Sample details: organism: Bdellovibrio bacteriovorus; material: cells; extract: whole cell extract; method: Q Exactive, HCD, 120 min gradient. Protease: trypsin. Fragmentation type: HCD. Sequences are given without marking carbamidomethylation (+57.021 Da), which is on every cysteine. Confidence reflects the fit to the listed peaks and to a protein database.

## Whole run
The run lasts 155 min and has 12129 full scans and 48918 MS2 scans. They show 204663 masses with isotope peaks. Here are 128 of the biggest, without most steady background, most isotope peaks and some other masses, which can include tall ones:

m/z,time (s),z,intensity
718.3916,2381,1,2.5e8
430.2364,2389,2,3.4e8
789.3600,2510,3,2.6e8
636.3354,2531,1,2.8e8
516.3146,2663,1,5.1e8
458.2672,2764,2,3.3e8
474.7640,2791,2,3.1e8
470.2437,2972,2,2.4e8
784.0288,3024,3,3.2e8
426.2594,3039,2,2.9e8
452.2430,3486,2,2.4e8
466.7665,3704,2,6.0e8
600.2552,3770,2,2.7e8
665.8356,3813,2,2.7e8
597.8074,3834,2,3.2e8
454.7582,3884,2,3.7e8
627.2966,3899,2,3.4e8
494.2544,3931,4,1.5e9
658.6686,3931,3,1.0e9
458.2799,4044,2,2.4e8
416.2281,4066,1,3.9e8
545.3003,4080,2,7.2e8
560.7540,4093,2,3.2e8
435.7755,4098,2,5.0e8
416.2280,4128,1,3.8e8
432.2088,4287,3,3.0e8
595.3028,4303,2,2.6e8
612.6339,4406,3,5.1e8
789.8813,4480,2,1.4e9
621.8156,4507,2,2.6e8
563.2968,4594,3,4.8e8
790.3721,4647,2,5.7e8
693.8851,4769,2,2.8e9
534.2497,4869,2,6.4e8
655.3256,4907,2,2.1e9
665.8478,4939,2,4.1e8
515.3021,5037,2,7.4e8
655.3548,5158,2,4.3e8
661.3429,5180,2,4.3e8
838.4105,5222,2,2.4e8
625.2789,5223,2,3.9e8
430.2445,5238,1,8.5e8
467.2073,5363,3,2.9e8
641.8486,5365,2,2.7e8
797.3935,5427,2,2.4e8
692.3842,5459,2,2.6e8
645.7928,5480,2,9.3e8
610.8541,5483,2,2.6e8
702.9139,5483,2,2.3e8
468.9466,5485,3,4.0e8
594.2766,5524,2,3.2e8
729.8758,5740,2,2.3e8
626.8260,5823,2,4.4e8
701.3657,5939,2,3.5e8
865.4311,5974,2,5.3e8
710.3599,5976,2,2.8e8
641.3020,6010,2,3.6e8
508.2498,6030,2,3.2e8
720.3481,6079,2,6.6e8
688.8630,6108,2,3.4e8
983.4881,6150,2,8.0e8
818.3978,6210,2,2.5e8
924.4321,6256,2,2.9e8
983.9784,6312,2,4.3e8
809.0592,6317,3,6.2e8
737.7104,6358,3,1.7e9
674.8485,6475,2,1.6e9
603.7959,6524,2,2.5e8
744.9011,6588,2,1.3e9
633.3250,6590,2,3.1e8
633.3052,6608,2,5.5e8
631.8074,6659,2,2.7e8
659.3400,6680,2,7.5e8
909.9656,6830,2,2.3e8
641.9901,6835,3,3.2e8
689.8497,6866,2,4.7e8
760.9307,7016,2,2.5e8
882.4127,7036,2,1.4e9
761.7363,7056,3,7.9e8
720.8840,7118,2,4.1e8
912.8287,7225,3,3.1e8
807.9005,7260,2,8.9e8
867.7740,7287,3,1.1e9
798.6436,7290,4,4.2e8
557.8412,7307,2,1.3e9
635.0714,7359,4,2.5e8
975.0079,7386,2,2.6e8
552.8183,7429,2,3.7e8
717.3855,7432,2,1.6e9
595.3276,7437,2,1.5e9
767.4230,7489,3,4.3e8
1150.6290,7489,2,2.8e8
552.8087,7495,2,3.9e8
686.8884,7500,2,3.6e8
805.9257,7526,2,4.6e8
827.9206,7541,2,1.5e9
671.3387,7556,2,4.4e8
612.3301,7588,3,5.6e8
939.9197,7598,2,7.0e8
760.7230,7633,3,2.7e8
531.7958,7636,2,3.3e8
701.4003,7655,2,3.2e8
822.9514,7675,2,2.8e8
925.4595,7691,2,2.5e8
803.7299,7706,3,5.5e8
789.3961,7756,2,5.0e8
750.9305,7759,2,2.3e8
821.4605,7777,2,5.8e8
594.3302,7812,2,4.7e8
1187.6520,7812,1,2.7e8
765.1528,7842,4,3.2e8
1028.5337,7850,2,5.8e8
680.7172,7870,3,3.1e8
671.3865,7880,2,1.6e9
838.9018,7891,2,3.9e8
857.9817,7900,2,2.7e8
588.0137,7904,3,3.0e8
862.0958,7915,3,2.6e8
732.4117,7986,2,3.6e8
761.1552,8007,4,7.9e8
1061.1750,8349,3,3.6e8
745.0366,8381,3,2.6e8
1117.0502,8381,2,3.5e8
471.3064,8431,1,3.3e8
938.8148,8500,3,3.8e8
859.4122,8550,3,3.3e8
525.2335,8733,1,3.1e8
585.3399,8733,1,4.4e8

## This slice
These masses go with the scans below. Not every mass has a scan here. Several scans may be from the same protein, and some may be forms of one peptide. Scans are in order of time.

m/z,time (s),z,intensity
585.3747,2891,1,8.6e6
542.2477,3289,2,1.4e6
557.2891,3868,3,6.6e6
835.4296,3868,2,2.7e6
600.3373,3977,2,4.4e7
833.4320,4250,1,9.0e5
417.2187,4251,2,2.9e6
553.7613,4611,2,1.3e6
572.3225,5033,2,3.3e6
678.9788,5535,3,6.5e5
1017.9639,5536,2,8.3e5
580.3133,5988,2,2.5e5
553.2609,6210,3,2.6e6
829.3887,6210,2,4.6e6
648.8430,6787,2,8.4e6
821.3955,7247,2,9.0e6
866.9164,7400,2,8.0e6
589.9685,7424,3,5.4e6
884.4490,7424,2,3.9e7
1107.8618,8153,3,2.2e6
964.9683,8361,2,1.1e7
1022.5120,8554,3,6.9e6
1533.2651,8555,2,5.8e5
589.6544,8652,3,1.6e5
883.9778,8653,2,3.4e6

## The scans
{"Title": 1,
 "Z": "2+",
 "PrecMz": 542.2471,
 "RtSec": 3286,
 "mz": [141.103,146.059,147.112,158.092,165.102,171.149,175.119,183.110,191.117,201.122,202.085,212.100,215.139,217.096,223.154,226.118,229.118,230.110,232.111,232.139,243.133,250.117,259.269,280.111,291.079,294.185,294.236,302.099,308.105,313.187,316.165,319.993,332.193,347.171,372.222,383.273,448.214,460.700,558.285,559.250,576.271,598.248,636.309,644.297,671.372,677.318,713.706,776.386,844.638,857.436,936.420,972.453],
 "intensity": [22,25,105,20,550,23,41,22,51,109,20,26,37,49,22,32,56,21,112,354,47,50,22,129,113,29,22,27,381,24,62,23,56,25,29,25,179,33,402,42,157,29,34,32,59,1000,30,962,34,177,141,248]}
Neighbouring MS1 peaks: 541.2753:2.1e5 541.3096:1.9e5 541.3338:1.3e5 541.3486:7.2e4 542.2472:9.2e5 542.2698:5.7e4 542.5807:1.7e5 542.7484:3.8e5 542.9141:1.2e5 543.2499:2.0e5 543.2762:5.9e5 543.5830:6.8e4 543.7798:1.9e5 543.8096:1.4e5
Rank 1: FCVTQTDGR
Match probability: 99%
Also possible: -
Marked peaks: 677.318: y6, 776.386: y7, 308.105: b2, 232.139: y2, 448.214: y4, 576.271: y5, 936.420: y8, 280.111: a2, 201.122: int(VT), 559.250: y5-NH3, 175.119: y1, 347.171: y3, 183.110: int(VT-H2O), 230.110: int(TQ), 158.092: y1-NH3

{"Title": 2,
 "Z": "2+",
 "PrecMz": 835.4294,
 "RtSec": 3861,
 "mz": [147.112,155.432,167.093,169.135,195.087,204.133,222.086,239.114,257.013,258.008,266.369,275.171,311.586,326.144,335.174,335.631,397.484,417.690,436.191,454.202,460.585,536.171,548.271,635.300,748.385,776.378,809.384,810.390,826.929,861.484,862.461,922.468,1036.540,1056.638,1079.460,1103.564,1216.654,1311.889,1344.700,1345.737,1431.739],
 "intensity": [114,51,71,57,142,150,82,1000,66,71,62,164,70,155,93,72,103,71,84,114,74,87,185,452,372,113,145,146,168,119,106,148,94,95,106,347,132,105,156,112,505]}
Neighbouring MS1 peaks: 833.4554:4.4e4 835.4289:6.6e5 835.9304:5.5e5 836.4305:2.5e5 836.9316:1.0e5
Rank 1: THSQINQILSSGEAGK
Match probability: 99%
Also possible: -
Marked peaks: 239.114: b2, 1431.739: y14, 635.300: y7, 748.385: y8, 1103.564: y11, 548.271: y6, 826.929: precursor-NH3++, 275.171: y3, 1344.700: y13, 326.144: b3, 204.133: y2, 922.468: b8, 810.390: b7 isotope, 809.384: b7, 1216.654: y12, 861.484: y9, 454.202: b4, 147.112: y1, 776.378: y15-NH3++, 436.191: b4-H2O

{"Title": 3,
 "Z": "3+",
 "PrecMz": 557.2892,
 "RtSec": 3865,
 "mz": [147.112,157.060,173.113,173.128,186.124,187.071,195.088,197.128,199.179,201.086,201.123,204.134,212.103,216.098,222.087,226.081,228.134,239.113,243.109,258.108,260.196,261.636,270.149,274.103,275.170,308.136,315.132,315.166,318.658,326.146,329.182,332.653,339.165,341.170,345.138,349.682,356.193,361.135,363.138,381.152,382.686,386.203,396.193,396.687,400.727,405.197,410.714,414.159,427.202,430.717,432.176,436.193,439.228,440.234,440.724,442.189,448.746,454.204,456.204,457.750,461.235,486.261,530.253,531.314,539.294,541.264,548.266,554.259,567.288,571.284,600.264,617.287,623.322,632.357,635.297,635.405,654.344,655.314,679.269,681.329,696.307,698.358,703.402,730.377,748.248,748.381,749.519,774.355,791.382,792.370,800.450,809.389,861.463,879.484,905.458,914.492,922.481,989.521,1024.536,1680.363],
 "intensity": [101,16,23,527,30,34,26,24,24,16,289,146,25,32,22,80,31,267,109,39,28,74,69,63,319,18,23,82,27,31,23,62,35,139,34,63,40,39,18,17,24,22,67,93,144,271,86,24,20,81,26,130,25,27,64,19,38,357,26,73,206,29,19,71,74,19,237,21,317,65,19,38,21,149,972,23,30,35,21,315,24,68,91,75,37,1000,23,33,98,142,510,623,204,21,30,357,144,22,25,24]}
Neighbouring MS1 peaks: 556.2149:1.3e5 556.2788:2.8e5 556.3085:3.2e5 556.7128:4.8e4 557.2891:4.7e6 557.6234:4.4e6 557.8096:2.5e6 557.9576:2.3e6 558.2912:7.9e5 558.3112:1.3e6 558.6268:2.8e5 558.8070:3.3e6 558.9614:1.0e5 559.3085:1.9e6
The same neutral mass as scan 2, at another charge and at about the same time. Recurring here: that scan's b7, b8, y1, y2, y3, y6, y7 and y8.
Rank 1: THSQINQILSSGEAGK
Match probability: 99%
Also possible: -
Marked peaks: 748.381: y8, 635.297: y7, 809.389: b7, 173.128: int(LS-CO), 454.204: b4, 275.170: y3, 567.288: b5, 681.329: b6, 201.123: int(LS), 405.197: b7++, 239.113: b2, 548.266: y6, 461.235: y5, 861.463: y9, 204.134: y2, 922.481: b8, 792.370: b7-NH3, 341.170: b6++, 436.193: b4-H2O, 243.109: int(NQ), 147.112: y1, 791.382: b7-H2O, 396.687: b7-NH3++, 730.377: y8-H2O, 539.294: a5, 396.193: b7-H2O++, 274.103: int(SGE), 332.653: b6-NH3++, 356.193: int(QIN), 361.135: int(SSGE), 258.108: int(GEA), 617.287: y7-H2O, 187.071: int(GE), 345.138: int(SGEA), 216.098: int(SQ), 326.146: b3, 228.134: int(IN), 186.124: y2-H2O, 486.261: y10-H2O++, 329.182: int(SQI), 989.521: y10, 386.203: y4-H2O, 530.253: y6-H2O, 308.136: b3-H2O, 201.086: int(EA)

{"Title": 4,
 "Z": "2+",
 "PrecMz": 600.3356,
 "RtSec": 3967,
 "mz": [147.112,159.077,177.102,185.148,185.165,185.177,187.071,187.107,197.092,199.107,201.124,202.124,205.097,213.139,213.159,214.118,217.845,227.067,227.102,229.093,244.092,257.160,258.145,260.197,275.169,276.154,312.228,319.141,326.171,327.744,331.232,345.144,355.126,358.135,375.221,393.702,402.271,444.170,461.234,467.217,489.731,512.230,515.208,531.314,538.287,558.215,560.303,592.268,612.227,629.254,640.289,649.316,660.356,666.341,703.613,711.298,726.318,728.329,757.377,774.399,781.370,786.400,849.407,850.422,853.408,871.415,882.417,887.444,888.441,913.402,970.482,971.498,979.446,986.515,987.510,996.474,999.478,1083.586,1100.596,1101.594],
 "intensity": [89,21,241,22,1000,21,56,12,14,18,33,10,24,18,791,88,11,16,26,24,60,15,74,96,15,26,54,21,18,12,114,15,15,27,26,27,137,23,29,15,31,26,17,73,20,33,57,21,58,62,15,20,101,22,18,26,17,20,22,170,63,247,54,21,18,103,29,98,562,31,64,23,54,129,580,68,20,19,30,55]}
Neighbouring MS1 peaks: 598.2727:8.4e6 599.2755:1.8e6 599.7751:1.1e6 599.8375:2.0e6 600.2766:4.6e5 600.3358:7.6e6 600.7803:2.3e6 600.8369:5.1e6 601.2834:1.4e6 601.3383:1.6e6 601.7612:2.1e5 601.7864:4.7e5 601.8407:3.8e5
Rank 1: VLVNNEEAALK
Match probability: 99%
Also possible: -
Marked peaks: 185.165: a2, 213.159: b2, 987.510: y9, 888.441: y8, 774.399: y7, 402.271: y4, 331.232: y3, 871.415: y8-NH3, 660.356: y6, 260.197: y2, 147.112: y1, 214.118: int(VN), 531.314: y5, 970.482: y9-NH3, 781.370: b7-NH3, 244.092: int(NE), 312.228: b3, 1100.596: y10, 358.135: int(NNE), 229.093: int(NN), 444.170: int(NEEA), 757.377: y7-NH3
Further peaks fit a co-eluting peptide: GFNTDQYVEK/2 at m/z 600.78, with 205.097: b2, 276.154: y2, 319.141: b3, 375.221: y3, 538.287: y4, 666.341: y5, 882.417: y7

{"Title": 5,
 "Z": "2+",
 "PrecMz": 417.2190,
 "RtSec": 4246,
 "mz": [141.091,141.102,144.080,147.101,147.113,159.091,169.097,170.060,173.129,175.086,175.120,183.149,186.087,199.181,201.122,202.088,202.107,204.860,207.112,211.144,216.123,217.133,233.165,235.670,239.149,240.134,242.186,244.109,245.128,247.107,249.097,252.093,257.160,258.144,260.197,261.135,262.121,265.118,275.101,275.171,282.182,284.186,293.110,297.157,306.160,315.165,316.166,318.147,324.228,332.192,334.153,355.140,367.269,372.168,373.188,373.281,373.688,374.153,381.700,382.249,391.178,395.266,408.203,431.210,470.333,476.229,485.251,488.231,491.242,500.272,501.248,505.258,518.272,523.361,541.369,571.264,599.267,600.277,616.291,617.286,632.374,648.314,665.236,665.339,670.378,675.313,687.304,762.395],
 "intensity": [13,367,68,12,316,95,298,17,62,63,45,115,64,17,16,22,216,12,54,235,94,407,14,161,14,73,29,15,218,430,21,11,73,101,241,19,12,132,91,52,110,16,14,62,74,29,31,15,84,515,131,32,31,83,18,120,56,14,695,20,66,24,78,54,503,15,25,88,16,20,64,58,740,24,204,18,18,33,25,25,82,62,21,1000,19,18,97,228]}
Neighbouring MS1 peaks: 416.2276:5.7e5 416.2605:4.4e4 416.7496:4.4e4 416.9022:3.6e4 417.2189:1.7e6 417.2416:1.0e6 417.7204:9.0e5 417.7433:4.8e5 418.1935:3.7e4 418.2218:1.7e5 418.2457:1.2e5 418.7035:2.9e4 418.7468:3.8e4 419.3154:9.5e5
Rank 1: APFWGQK
Match probability: 99%
Also possible: -
Marked peaks: 665.339: y5, 518.272: y4, 381.700: y6++, 332.192: y3, 217.133: int(PF-CO), 141.102: a2, 147.113: y1, 169.097: b2, 762.395: y6, 245.128: int(PF), 334.153: int(FW), 258.144: y2-NH3, 159.091: W immonium, 488.231: int(PFWG), 372.168: int(WGQ), 306.160: int(FW-CO), 257.160: y2-H2O, 391.178: int(FWG), 501.248: y4-NH3, 186.087: int(GQ), 648.314: y5-NH3, 431.210: int(PFW), 275.171: y2, 316.166: b3, 315.165: y3-NH3, 616.291: int(PFWGQ), 373.188: y6-NH3++, 244.109: int(WG)

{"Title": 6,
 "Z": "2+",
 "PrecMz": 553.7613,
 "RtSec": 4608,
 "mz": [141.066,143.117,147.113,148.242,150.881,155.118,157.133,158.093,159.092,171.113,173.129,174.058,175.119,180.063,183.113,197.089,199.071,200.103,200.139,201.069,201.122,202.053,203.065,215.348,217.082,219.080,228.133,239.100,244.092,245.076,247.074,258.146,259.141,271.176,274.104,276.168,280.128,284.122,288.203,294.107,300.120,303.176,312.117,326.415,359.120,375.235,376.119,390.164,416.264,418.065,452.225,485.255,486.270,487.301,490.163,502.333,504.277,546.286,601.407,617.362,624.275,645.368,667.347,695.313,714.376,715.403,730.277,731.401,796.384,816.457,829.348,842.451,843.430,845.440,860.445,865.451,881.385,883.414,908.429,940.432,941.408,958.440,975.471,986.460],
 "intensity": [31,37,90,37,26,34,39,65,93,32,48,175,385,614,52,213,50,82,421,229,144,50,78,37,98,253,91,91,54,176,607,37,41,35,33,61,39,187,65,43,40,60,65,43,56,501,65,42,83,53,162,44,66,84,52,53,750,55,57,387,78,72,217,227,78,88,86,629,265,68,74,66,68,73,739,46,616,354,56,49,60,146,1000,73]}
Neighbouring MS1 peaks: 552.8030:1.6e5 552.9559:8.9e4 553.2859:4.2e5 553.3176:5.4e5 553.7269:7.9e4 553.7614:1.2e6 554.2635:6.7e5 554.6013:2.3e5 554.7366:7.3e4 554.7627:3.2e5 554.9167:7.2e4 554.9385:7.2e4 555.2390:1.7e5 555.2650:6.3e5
Rank 1: MDENLESLR
Match probability: 99%
Also possible: -
Marked peaks: 975.471: y8, 504.277: y4, 860.445: y7, 731.401: y6, 247.074: b2, 375.235: y3, 200.139: int(NL-CO), 617.362: y5, 175.119: y1, 219.080: a2, 245.076: int(DE), 958.440: y8-NH3, 201.122: int(SL), 217.082: int(ES), 228.133: int(NL), 714.376: y6-NH3, 843.430: y7-NH3, 486.270: y4-H2O, 288.203: y2, 376.119: b3, 158.093: y1-NH3, 359.120: int(DEN), 244.092: int(EN), 490.163: b4, 183.113: int(SL-H2O), 199.071: int(ES-H2O), 173.129: int(SL-CO), 271.176: y2-NH3

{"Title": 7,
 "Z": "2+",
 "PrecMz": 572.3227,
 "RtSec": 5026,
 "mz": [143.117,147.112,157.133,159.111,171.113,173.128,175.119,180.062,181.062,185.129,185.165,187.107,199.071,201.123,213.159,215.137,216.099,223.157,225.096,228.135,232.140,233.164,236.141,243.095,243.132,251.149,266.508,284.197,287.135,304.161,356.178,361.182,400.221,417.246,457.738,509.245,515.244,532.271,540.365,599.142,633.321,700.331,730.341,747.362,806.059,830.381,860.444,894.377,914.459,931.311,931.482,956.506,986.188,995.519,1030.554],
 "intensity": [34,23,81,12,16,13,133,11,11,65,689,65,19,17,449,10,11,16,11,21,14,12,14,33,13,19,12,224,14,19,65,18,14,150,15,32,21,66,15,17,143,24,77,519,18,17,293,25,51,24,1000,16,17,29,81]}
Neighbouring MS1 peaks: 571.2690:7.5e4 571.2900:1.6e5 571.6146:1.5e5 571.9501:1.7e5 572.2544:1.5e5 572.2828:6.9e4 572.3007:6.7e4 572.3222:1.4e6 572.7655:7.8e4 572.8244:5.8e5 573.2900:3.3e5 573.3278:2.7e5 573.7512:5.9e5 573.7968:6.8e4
Rank 1: LVALNTDIER
Match probability: 99%
Also possible: -
Marked peaks: 931.482: y8, 185.165: a2, 747.362: y6, 213.159: b2, 860.444: y7, 284.197: b3, 417.246: y3, 633.321: y5, 175.119: y1, 157.133: int(AL-CO), 1030.554: y9, 730.341: y6-NH3, 532.271: y4, 185.129: int(AL), 914.459: y8-NH3, 143.117: int(VA-CO), 228.135: int(LN), 515.244: y4-NH3, 304.161: y2, 171.113: int(VA), 287.135: y2-NH3, 400.221: y3-NH3, 243.132: int(IE), 216.099: int(NT), 215.137: int(IE-CO)

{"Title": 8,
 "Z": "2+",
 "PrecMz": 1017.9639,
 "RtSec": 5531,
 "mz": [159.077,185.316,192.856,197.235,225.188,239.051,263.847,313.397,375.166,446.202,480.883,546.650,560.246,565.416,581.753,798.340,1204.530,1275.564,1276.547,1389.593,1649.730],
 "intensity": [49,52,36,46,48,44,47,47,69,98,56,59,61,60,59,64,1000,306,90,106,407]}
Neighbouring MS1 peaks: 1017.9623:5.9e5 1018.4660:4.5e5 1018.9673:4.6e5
Rank 1: SALNPYNAPEIEGCASEGR
Match probability: 90%
Also possible: -
Marked peaks: 1204.530: y11, 1649.730: y15, 1275.564: y12, 1389.593: y13, 446.202: int(PYNA), 375.166: int(NPY), 159.077: b2

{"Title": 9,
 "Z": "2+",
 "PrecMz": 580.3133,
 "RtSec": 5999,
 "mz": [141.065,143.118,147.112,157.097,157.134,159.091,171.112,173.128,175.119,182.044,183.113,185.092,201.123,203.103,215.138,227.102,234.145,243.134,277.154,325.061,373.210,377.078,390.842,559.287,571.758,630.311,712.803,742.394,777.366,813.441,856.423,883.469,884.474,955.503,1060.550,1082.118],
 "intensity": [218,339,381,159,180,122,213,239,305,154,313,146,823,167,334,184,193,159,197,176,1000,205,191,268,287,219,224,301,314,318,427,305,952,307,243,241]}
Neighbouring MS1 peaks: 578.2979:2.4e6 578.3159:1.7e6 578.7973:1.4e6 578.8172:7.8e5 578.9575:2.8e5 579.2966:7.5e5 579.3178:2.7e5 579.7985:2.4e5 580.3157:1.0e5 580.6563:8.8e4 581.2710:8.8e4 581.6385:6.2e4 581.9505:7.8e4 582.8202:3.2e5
Rank 1: VALVM(ox)AWPEK
Match probability: 99%
Also possible: -
Marked peaks: 373.210: y3, 884.474: b8, 147.112: y1, 143.118: a2, 777.366: y6, 559.287: y4, 1060.550: y9, 171.112: b2, 159.091: W immonium

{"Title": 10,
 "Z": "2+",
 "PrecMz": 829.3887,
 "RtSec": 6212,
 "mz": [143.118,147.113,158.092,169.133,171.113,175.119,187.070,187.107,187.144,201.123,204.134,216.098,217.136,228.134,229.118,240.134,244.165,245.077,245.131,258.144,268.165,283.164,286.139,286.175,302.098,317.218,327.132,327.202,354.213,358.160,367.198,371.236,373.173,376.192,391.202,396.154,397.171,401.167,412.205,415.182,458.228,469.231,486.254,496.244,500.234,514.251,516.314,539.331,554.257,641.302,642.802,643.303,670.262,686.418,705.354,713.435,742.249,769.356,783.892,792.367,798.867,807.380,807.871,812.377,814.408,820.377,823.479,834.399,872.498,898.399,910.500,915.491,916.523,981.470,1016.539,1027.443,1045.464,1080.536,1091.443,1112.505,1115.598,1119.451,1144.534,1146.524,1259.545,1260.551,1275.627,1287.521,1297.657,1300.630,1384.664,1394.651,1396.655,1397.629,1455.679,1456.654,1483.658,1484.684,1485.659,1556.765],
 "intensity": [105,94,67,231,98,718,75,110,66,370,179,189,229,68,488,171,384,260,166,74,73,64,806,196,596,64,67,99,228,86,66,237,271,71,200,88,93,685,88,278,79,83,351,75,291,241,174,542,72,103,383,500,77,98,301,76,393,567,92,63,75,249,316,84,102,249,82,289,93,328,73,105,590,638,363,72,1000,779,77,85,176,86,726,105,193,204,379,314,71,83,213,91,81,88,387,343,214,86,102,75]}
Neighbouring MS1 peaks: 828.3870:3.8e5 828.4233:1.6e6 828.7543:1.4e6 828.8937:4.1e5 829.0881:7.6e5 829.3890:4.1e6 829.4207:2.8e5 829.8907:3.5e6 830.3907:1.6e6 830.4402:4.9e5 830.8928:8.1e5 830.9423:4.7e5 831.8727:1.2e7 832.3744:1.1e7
Rank 1: IDEGVVFEGASYM(ox)PK
Match probability: 90%
Also possible: -
Marked peaks: 1045.464: y9, 1080.536: y10-CH4SO, 1144.534: y10, 401.167: int(DEGV), 981.470: y9-CH4SO, 302.098: int(DEG), 769.356: y7, 229.118: b2, 244.165: y2, 201.123: a2, 486.254: a5, 898.399: y8, 705.354: y7-CH4SO, 834.399: y8-CH4SO, 415.182: b4, 820.377: precursor-H2O++, 514.251: b5, 391.202: y3, 216.098: int(GAS), 641.302: y5, 327.202: y3-CH4SO, 147.113: y1, 397.171: b4-H2O, 358.160: b3, 1300.630: y12, 496.244: b5-H2O, 1027.443: y9-H2O, 554.257: y4
Further peaks fit a co-eluting peptide: VADLNTEIATASEEQSHGIAQIGK/3 at m/z 828.09, with 171.113: b2, 204.134: y2, 286.139: b3, 317.218: y3, 516.314: y5, 686.418: y7, 823.479: y8

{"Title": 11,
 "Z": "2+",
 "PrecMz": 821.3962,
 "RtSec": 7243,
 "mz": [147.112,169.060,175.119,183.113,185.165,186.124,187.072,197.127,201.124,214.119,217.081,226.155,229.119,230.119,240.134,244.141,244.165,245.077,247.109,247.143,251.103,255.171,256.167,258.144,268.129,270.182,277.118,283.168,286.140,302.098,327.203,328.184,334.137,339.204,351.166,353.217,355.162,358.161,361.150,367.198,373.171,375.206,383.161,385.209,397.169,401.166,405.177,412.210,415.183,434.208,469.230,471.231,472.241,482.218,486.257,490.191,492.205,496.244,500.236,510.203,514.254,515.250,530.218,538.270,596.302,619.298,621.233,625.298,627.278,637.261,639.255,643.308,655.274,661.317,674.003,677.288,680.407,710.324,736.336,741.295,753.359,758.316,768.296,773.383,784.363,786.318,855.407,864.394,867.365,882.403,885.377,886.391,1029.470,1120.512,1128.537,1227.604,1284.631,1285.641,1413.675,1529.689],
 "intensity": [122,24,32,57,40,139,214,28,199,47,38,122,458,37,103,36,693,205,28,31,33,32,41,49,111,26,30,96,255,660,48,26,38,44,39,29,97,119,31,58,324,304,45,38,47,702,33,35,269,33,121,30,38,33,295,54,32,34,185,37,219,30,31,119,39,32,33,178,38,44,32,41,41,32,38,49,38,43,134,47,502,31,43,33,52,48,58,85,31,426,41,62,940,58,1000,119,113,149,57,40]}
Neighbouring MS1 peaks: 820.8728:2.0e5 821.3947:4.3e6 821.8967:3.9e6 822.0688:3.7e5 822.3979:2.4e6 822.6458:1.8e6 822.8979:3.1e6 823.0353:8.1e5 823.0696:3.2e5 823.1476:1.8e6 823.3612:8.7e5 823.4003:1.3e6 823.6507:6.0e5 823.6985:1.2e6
Relative to scan 10, the neutral mass is about 15.98 Da lighter. Shared peaks include that scan's b2, b3, b4, b5, y1 and y2. Moved by the same mass: scan 10's y4 to 538.270, y7 to 753.359, y8 to 882.403, y9 to 1029.470, y10 to 1128.537.
Rank 1: IDEGVVFEGASYMPK
Match probability: 99%
Also possible: -
Marked peaks: 1128.537: y10, 1029.470: y9, 401.166: int(DEGV), 244.165: y2, 302.098: int(DEG), 753.359: y7, 229.119: b2, 882.403: y8, 375.206: y3, 486.257: a5, 415.183: b4, 286.140: int(EGV), 514.254: b5, 187.072: int(EG), 245.077: int(DE), 201.124: a2, 625.298: y5, 1285.641: y12 isotope, 736.336: y7-NH3, 147.112: y1, 226.155: y2-H2O, 1227.604: y11, 358.161: b3, 538.270: y4, 1284.631: y12, 268.129: int(EGV-H2O), 864.394: y8-H2O, 1413.675: y13, 397.169: b4-H2O, 256.167: int(GVV), 217.081: int(DE-CO), 385.209: int(EGVV), 334.137: int(FEG), 230.119: b2 isotope, 496.244: b5-H2O, 405.177: int(FEGA), 251.103: int(SY), 247.143: int(VF), 277.118: int(FE), 169.060: int(EG-H2O)

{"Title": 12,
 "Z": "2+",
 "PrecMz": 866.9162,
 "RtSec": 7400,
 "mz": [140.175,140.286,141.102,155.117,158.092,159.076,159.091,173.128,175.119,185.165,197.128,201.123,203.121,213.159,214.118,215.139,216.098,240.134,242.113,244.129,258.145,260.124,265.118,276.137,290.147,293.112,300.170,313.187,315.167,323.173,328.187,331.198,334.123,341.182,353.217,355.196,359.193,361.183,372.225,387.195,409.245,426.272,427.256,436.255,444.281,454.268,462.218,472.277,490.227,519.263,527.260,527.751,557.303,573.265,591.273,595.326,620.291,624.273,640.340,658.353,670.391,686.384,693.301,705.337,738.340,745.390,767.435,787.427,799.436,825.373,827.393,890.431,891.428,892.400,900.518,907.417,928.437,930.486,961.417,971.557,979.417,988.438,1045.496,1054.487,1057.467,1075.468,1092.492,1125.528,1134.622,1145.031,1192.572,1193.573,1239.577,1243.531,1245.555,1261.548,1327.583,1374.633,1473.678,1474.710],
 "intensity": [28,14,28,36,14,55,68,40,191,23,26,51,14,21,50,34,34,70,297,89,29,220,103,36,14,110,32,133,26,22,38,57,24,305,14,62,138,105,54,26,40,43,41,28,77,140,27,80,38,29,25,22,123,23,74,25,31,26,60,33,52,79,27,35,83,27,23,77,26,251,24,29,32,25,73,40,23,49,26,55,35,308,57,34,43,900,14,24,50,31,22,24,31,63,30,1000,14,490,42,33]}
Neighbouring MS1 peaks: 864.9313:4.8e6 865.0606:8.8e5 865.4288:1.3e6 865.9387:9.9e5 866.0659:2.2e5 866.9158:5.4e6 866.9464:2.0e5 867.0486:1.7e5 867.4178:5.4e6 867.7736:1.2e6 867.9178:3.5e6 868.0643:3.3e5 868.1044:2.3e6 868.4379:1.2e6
Rank 1: TGTVLWSYSFTEADR
Match probability: 99%
Also possible: -
Marked peaks: 1261.548: y10, 1075.468: y9, 1374.633: y11, 988.438: y8, 341.182: b4-H2O, 242.113: b3-H2O, 825.373: y7, 260.124: b3, 175.119: y1, 454.268: b5-H2O, 359.193: b4, 361.183: y3, 738.340: y6, 472.277: b5, 444.281: a5, 591.273: y5, 240.134: int(GTV-H2O), 159.091: W immonium, 1243.531: y10-H2O, 640.340: b6-H2O, 331.198: a4, 159.076: b2, 201.123: int(TV), 1057.467: y9-H2O, 173.128: int(TV-CO), 490.227: y4, 658.353: b6, 300.170: int(LW), 258.145: int(GTV), 745.390: b7, 573.265: y5-H2O, 185.165: int(VL-CO), 213.159: int(VL), 290.147: y2, 158.092: y1-NH3
Further peaks fit a co-eluting peptide: NHDTGVSPVFAGGVEYAITPEIATR/3 at m/z 867.77, with 624.273: b6, 686.384: y6, 787.427: y7, 900.518: y8, 971.557: y9, 1125.528: b11, 1134.622: y10, 1239.577: b13

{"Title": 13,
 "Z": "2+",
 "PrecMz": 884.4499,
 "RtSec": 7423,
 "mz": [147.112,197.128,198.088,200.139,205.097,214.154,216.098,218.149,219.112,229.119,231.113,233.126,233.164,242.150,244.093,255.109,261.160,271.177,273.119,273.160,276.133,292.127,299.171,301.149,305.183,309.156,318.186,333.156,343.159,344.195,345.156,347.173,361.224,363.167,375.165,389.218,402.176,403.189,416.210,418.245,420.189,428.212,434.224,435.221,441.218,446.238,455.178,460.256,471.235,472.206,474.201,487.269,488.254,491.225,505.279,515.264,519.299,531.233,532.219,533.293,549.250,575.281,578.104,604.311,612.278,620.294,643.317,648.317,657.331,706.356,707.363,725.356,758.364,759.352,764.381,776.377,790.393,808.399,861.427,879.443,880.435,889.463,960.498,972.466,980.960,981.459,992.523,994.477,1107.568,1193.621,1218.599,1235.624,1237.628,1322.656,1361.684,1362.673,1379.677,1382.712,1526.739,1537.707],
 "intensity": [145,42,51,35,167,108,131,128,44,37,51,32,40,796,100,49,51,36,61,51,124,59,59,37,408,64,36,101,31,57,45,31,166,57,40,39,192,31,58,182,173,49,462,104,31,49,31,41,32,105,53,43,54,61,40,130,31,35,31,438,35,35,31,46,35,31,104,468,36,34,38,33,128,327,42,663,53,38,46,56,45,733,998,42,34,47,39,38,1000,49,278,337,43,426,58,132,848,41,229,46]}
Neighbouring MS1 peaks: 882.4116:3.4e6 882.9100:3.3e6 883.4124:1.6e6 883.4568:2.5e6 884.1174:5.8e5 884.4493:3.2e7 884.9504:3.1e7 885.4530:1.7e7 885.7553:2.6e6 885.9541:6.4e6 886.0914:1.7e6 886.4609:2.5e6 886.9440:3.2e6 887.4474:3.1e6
Rank 1: AGIFGSQFAIQDVESAK
Match probability: 99%
Also possible: -
Marked peaks: 1107.568: y10, 960.498: y9, 1379.677: y13, 242.150: b3, 889.463: y8, 776.377: y7, 648.317: y6, 434.224: y4, 533.293: y5, 1322.656: y12, 305.183: y3, 759.352: y7-NH3, 1526.739: y14, 418.245: a5, 420.189: int(FGSQ), 205.097: int(FG), 361.224: a4, 147.112: y1, 216.098: int(SQ), 515.264: b6-H2O, 758.364: y7-H2O, 218.149: y2, 276.133: int(QF), 214.154: a3, 472.206: int(QDVE), 643.317: b7-H2O, 244.093: int(QD), 273.119: int(GSQ), 292.127: int(FGS), 416.210: y4-H2O, 363.167: int(SQF), 879.443: b9, 790.393: b8-H2O, 198.088: int(SQ-H2O), 261.160: int(IF), 428.212: int(AIQD), 446.238: b5, 255.109: int(GSQ-H2O), 861.427: b9-H2O, 345.156: int(SQF-H2O), 219.112: int(FA), 460.256: int(QFAI), 233.164: int(IF-CO), 389.218: b4, 992.523: b10, 808.399: b8, 229.119: int(VE), 200.139: y2-H2O, 343.159: int(QDV), 347.173: int(QFA)

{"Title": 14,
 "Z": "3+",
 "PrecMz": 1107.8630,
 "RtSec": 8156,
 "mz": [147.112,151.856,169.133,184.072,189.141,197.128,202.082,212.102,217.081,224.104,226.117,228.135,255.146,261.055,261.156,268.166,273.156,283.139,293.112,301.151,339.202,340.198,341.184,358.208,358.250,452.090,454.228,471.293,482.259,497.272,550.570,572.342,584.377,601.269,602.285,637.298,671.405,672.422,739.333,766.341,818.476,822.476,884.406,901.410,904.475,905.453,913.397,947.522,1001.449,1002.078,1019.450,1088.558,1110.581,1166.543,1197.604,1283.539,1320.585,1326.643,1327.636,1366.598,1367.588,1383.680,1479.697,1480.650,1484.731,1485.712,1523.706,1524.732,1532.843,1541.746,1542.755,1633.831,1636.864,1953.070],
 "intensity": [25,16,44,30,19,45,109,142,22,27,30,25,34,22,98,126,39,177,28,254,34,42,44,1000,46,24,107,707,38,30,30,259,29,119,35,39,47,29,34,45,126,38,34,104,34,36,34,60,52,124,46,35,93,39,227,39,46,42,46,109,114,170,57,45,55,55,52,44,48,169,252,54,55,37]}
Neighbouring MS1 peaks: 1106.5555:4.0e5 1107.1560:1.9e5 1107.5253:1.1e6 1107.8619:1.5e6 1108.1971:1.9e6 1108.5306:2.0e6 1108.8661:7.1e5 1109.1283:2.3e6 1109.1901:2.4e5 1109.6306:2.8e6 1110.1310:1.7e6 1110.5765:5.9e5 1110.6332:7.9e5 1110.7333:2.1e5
Rank 1: NSVPVAADM(ox)PSSFFAELGTGESYEFVTLPNK with an M+1 precursor
Match probability: 99%
Also possible: -
Marked peaks: 358.208: y3, 471.293: y4, 572.342: y5, 301.151: b3, 1542.755: y14 isotope, 1197.604: y10, 283.139: b3-H2O, 1383.680: y12, 1541.746: y14, 212.102: int(PN), 268.166: int(PVA), 818.476: y7, 601.269: int(PVAADM(ox)), 202.082: b2, 454.228: int(PVAAD), 901.410: b9, 261.156: y2, 1110.581: y9, 947.522: y8, 1484.731: y13, 671.405: y6, 1327.636: y11 isotope, 197.128: int(VP), 169.133: int(VP-CO), 341.184: y3-NH3, 1524.732: y14-NH3, 1326.643: y11, 340.198: y3-H2O, 637.298: int(PSSFFA), 273.156: a3, 339.202: int(PVAA), 184.072: b2-H2O, 497.272: b5, 293.112: int(YE), 147.112: y1, 217.081: int(ES)

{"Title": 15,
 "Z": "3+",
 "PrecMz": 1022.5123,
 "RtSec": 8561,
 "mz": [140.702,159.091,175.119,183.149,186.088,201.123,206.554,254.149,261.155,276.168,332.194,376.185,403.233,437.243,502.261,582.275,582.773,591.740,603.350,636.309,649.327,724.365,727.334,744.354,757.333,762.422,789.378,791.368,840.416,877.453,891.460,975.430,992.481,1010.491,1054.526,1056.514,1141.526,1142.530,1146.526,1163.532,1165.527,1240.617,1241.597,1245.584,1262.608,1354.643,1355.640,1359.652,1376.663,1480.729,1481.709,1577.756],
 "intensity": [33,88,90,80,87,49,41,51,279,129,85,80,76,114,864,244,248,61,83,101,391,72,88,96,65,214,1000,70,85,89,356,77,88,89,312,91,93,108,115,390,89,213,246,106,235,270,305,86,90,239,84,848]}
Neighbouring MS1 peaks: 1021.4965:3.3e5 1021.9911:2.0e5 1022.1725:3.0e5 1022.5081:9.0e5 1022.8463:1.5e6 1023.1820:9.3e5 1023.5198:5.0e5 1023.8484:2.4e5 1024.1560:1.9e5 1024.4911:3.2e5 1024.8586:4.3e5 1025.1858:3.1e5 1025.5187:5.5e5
Rank 1: PLYFDQLDNGVILPPLEMEYDLSAAGGK
Match probability: 90%
Also possible: -
Marked peaks: 789.378: y15++, 1577.756: y15, 1163.532: b10, 261.155: y3, 1480.729: y14, 1262.608: b11, 1146.526: b10-NH3, 437.243: int(PPLE), 1142.530: y11 isotope, 1245.584: b11-NH3, 636.309: b5, 1141.526: y11, 1010.491: y10, 877.453: b7, 992.481: b8, 186.088: int(AGG), 332.194: y4, 603.350: y7, 183.149: a2, 403.233: y5

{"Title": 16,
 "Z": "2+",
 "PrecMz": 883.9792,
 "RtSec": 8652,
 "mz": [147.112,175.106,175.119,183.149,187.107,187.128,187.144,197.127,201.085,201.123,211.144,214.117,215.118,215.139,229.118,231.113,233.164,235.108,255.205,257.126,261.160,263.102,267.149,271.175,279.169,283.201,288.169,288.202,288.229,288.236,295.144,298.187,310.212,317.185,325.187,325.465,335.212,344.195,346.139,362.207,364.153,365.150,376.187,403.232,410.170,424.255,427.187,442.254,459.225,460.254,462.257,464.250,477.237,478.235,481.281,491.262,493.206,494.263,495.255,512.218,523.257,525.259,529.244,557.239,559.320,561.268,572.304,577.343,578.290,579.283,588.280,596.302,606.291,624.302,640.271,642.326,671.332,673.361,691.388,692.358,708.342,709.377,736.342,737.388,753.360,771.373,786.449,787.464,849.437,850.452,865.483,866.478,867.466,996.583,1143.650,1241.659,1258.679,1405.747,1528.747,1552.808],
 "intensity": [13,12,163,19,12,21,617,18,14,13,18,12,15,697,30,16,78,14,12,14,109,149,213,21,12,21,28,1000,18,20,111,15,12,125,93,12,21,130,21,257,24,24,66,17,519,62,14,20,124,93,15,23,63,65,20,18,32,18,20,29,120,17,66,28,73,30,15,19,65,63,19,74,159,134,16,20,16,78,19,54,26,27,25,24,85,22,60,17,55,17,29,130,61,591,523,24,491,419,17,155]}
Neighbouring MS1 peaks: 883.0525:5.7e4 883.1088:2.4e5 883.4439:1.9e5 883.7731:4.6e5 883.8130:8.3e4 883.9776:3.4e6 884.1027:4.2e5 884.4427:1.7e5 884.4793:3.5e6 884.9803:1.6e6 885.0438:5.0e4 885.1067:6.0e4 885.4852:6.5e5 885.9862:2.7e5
Rank 1: TLFFDFLPLNVGDIR
Match probability: 99%
Also possible: -
Marked peaks: 288.202: y2, 215.139: b2, 187.144: a2, 996.583: y9, 1143.650: y10, 410.170: int(FFD), 1258.679: y11, 1405.747: y12, 362.207: b3, 267.149: int(FF-CO), 175.119: y1, 606.291: b5-H2O, 1552.808: y13, 263.102: int(FD), 624.302: b5, 344.195: b3-H2O, 866.478: y8-NH3, 523.257: int(LFFD), 295.144: int(FF), 261.160: int(LF), 460.254: y4, 325.187: int(PLN), 753.360: b6-H2O, 673.361: y6, 233.164: int(LF-CO), 596.302: int(PLNVGD), 559.320: y5, 376.187: int(DFL), 424.255: int(PLNV), 786.449: y7, 229.118: int(DI), 865.483: y8-H2O, 557.239: int(FFDF), 1241.659: y11-NH3, 771.373: b6, 271.175: y2-NH3, 442.254: y8++, 183.149: int(LP-CO), 211.144: int(LP), 197.127: b2-H2O, 491.262: b4-H2O, 403.232: y3, 235.108: int(FD-CO), 201.123: int(DI-CO), 214.117: int(NV)

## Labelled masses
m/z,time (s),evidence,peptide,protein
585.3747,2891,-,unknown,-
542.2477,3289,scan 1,FCVTQTDGR,Uncharacterized protein (Q6MKF8)
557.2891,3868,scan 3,THSQINQILSSGEAGK,Uncharacterized protein (Q6MKF8)
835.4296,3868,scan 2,THSQINQILSSGEAGK,Uncharacterized protein (Q6MKF8)
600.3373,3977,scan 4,VLVNNEEAALK,Uncharacterized protein (Q6MKF8)
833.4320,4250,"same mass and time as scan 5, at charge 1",APFWGQK,Uncharacterized protein (Q6MKF8)
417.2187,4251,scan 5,APFWGQK,Uncharacterized protein (Q6MKF8)
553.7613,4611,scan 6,MDENLESLR,MglA
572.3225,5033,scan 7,LVALNTDIER,MglA
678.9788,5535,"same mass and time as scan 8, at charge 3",SALNPYNAPEIEGCASEGR,MglA
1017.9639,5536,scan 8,SALNPYNAPEIEGCASEGR,MglA
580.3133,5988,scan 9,VALVM(ox)AWPEK,Uncharacterized protein (Q6MKF8)
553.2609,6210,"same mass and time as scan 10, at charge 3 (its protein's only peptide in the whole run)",IDEGVVFEGASYM(ox)PK,Cell shape determination protein CcmA (Q6MGM1) (rests on one peptide)
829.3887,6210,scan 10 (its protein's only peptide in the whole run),IDEGVVFEGASYM(ox)PK,Cell shape determination protein CcmA (Q6MGM1) (rests on one peptide)
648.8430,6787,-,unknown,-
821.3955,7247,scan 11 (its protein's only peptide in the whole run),IDEGVVFEGASYMPK,Cell shape determination protein CcmA (Q6MGM1) (rests on one peptide)
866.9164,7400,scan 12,TGTVLWSYSFTEADR,Uncharacterized protein (Q6MKF8)
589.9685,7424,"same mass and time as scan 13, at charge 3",AGIFGSQFAIQDVESAK,Uncharacterized protein (Q6MKF8)
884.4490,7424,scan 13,AGIFGSQFAIQDVESAK,Uncharacterized protein (Q6MKF8)
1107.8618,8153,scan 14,NSVPVAADM(ox)PSSFFAELGTGESYEFVTLPNK with an M+1 precursor,Uncharacterized protein (Q6MKF8)
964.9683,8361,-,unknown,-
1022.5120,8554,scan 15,PLYFDQLDNGVILPPLEMEYDLSAAGGK,Uncharacterized protein (Q6MKF8)
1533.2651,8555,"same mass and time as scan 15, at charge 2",PLYFDQLDNGVILPPLEMEYDLSAAGGK,Uncharacterized protein (Q6MKF8)
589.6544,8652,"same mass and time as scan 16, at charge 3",TLFFDFLPLNVGDIR,MglA
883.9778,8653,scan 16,TLFFDFLPLNVGDIR,MglA

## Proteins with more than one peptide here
- Scans 1, 2, 3, 4, 5, 9, 12, 13, 14 and 15: 9 peptides of Uncharacterized protein (Bd2436, Q6MKF8). These scans cover residues 74-101, 125-150, 163-177, 204-227, 232-240 and 273-314 of its 699 residues.
- Scans 6, 7, 8 and 16: 4 peptides of Gliding-motility protein MglA (MglA, Q6MH29). These scans cover residues 44-68, 110-118 and 156-174 of its 197 residues.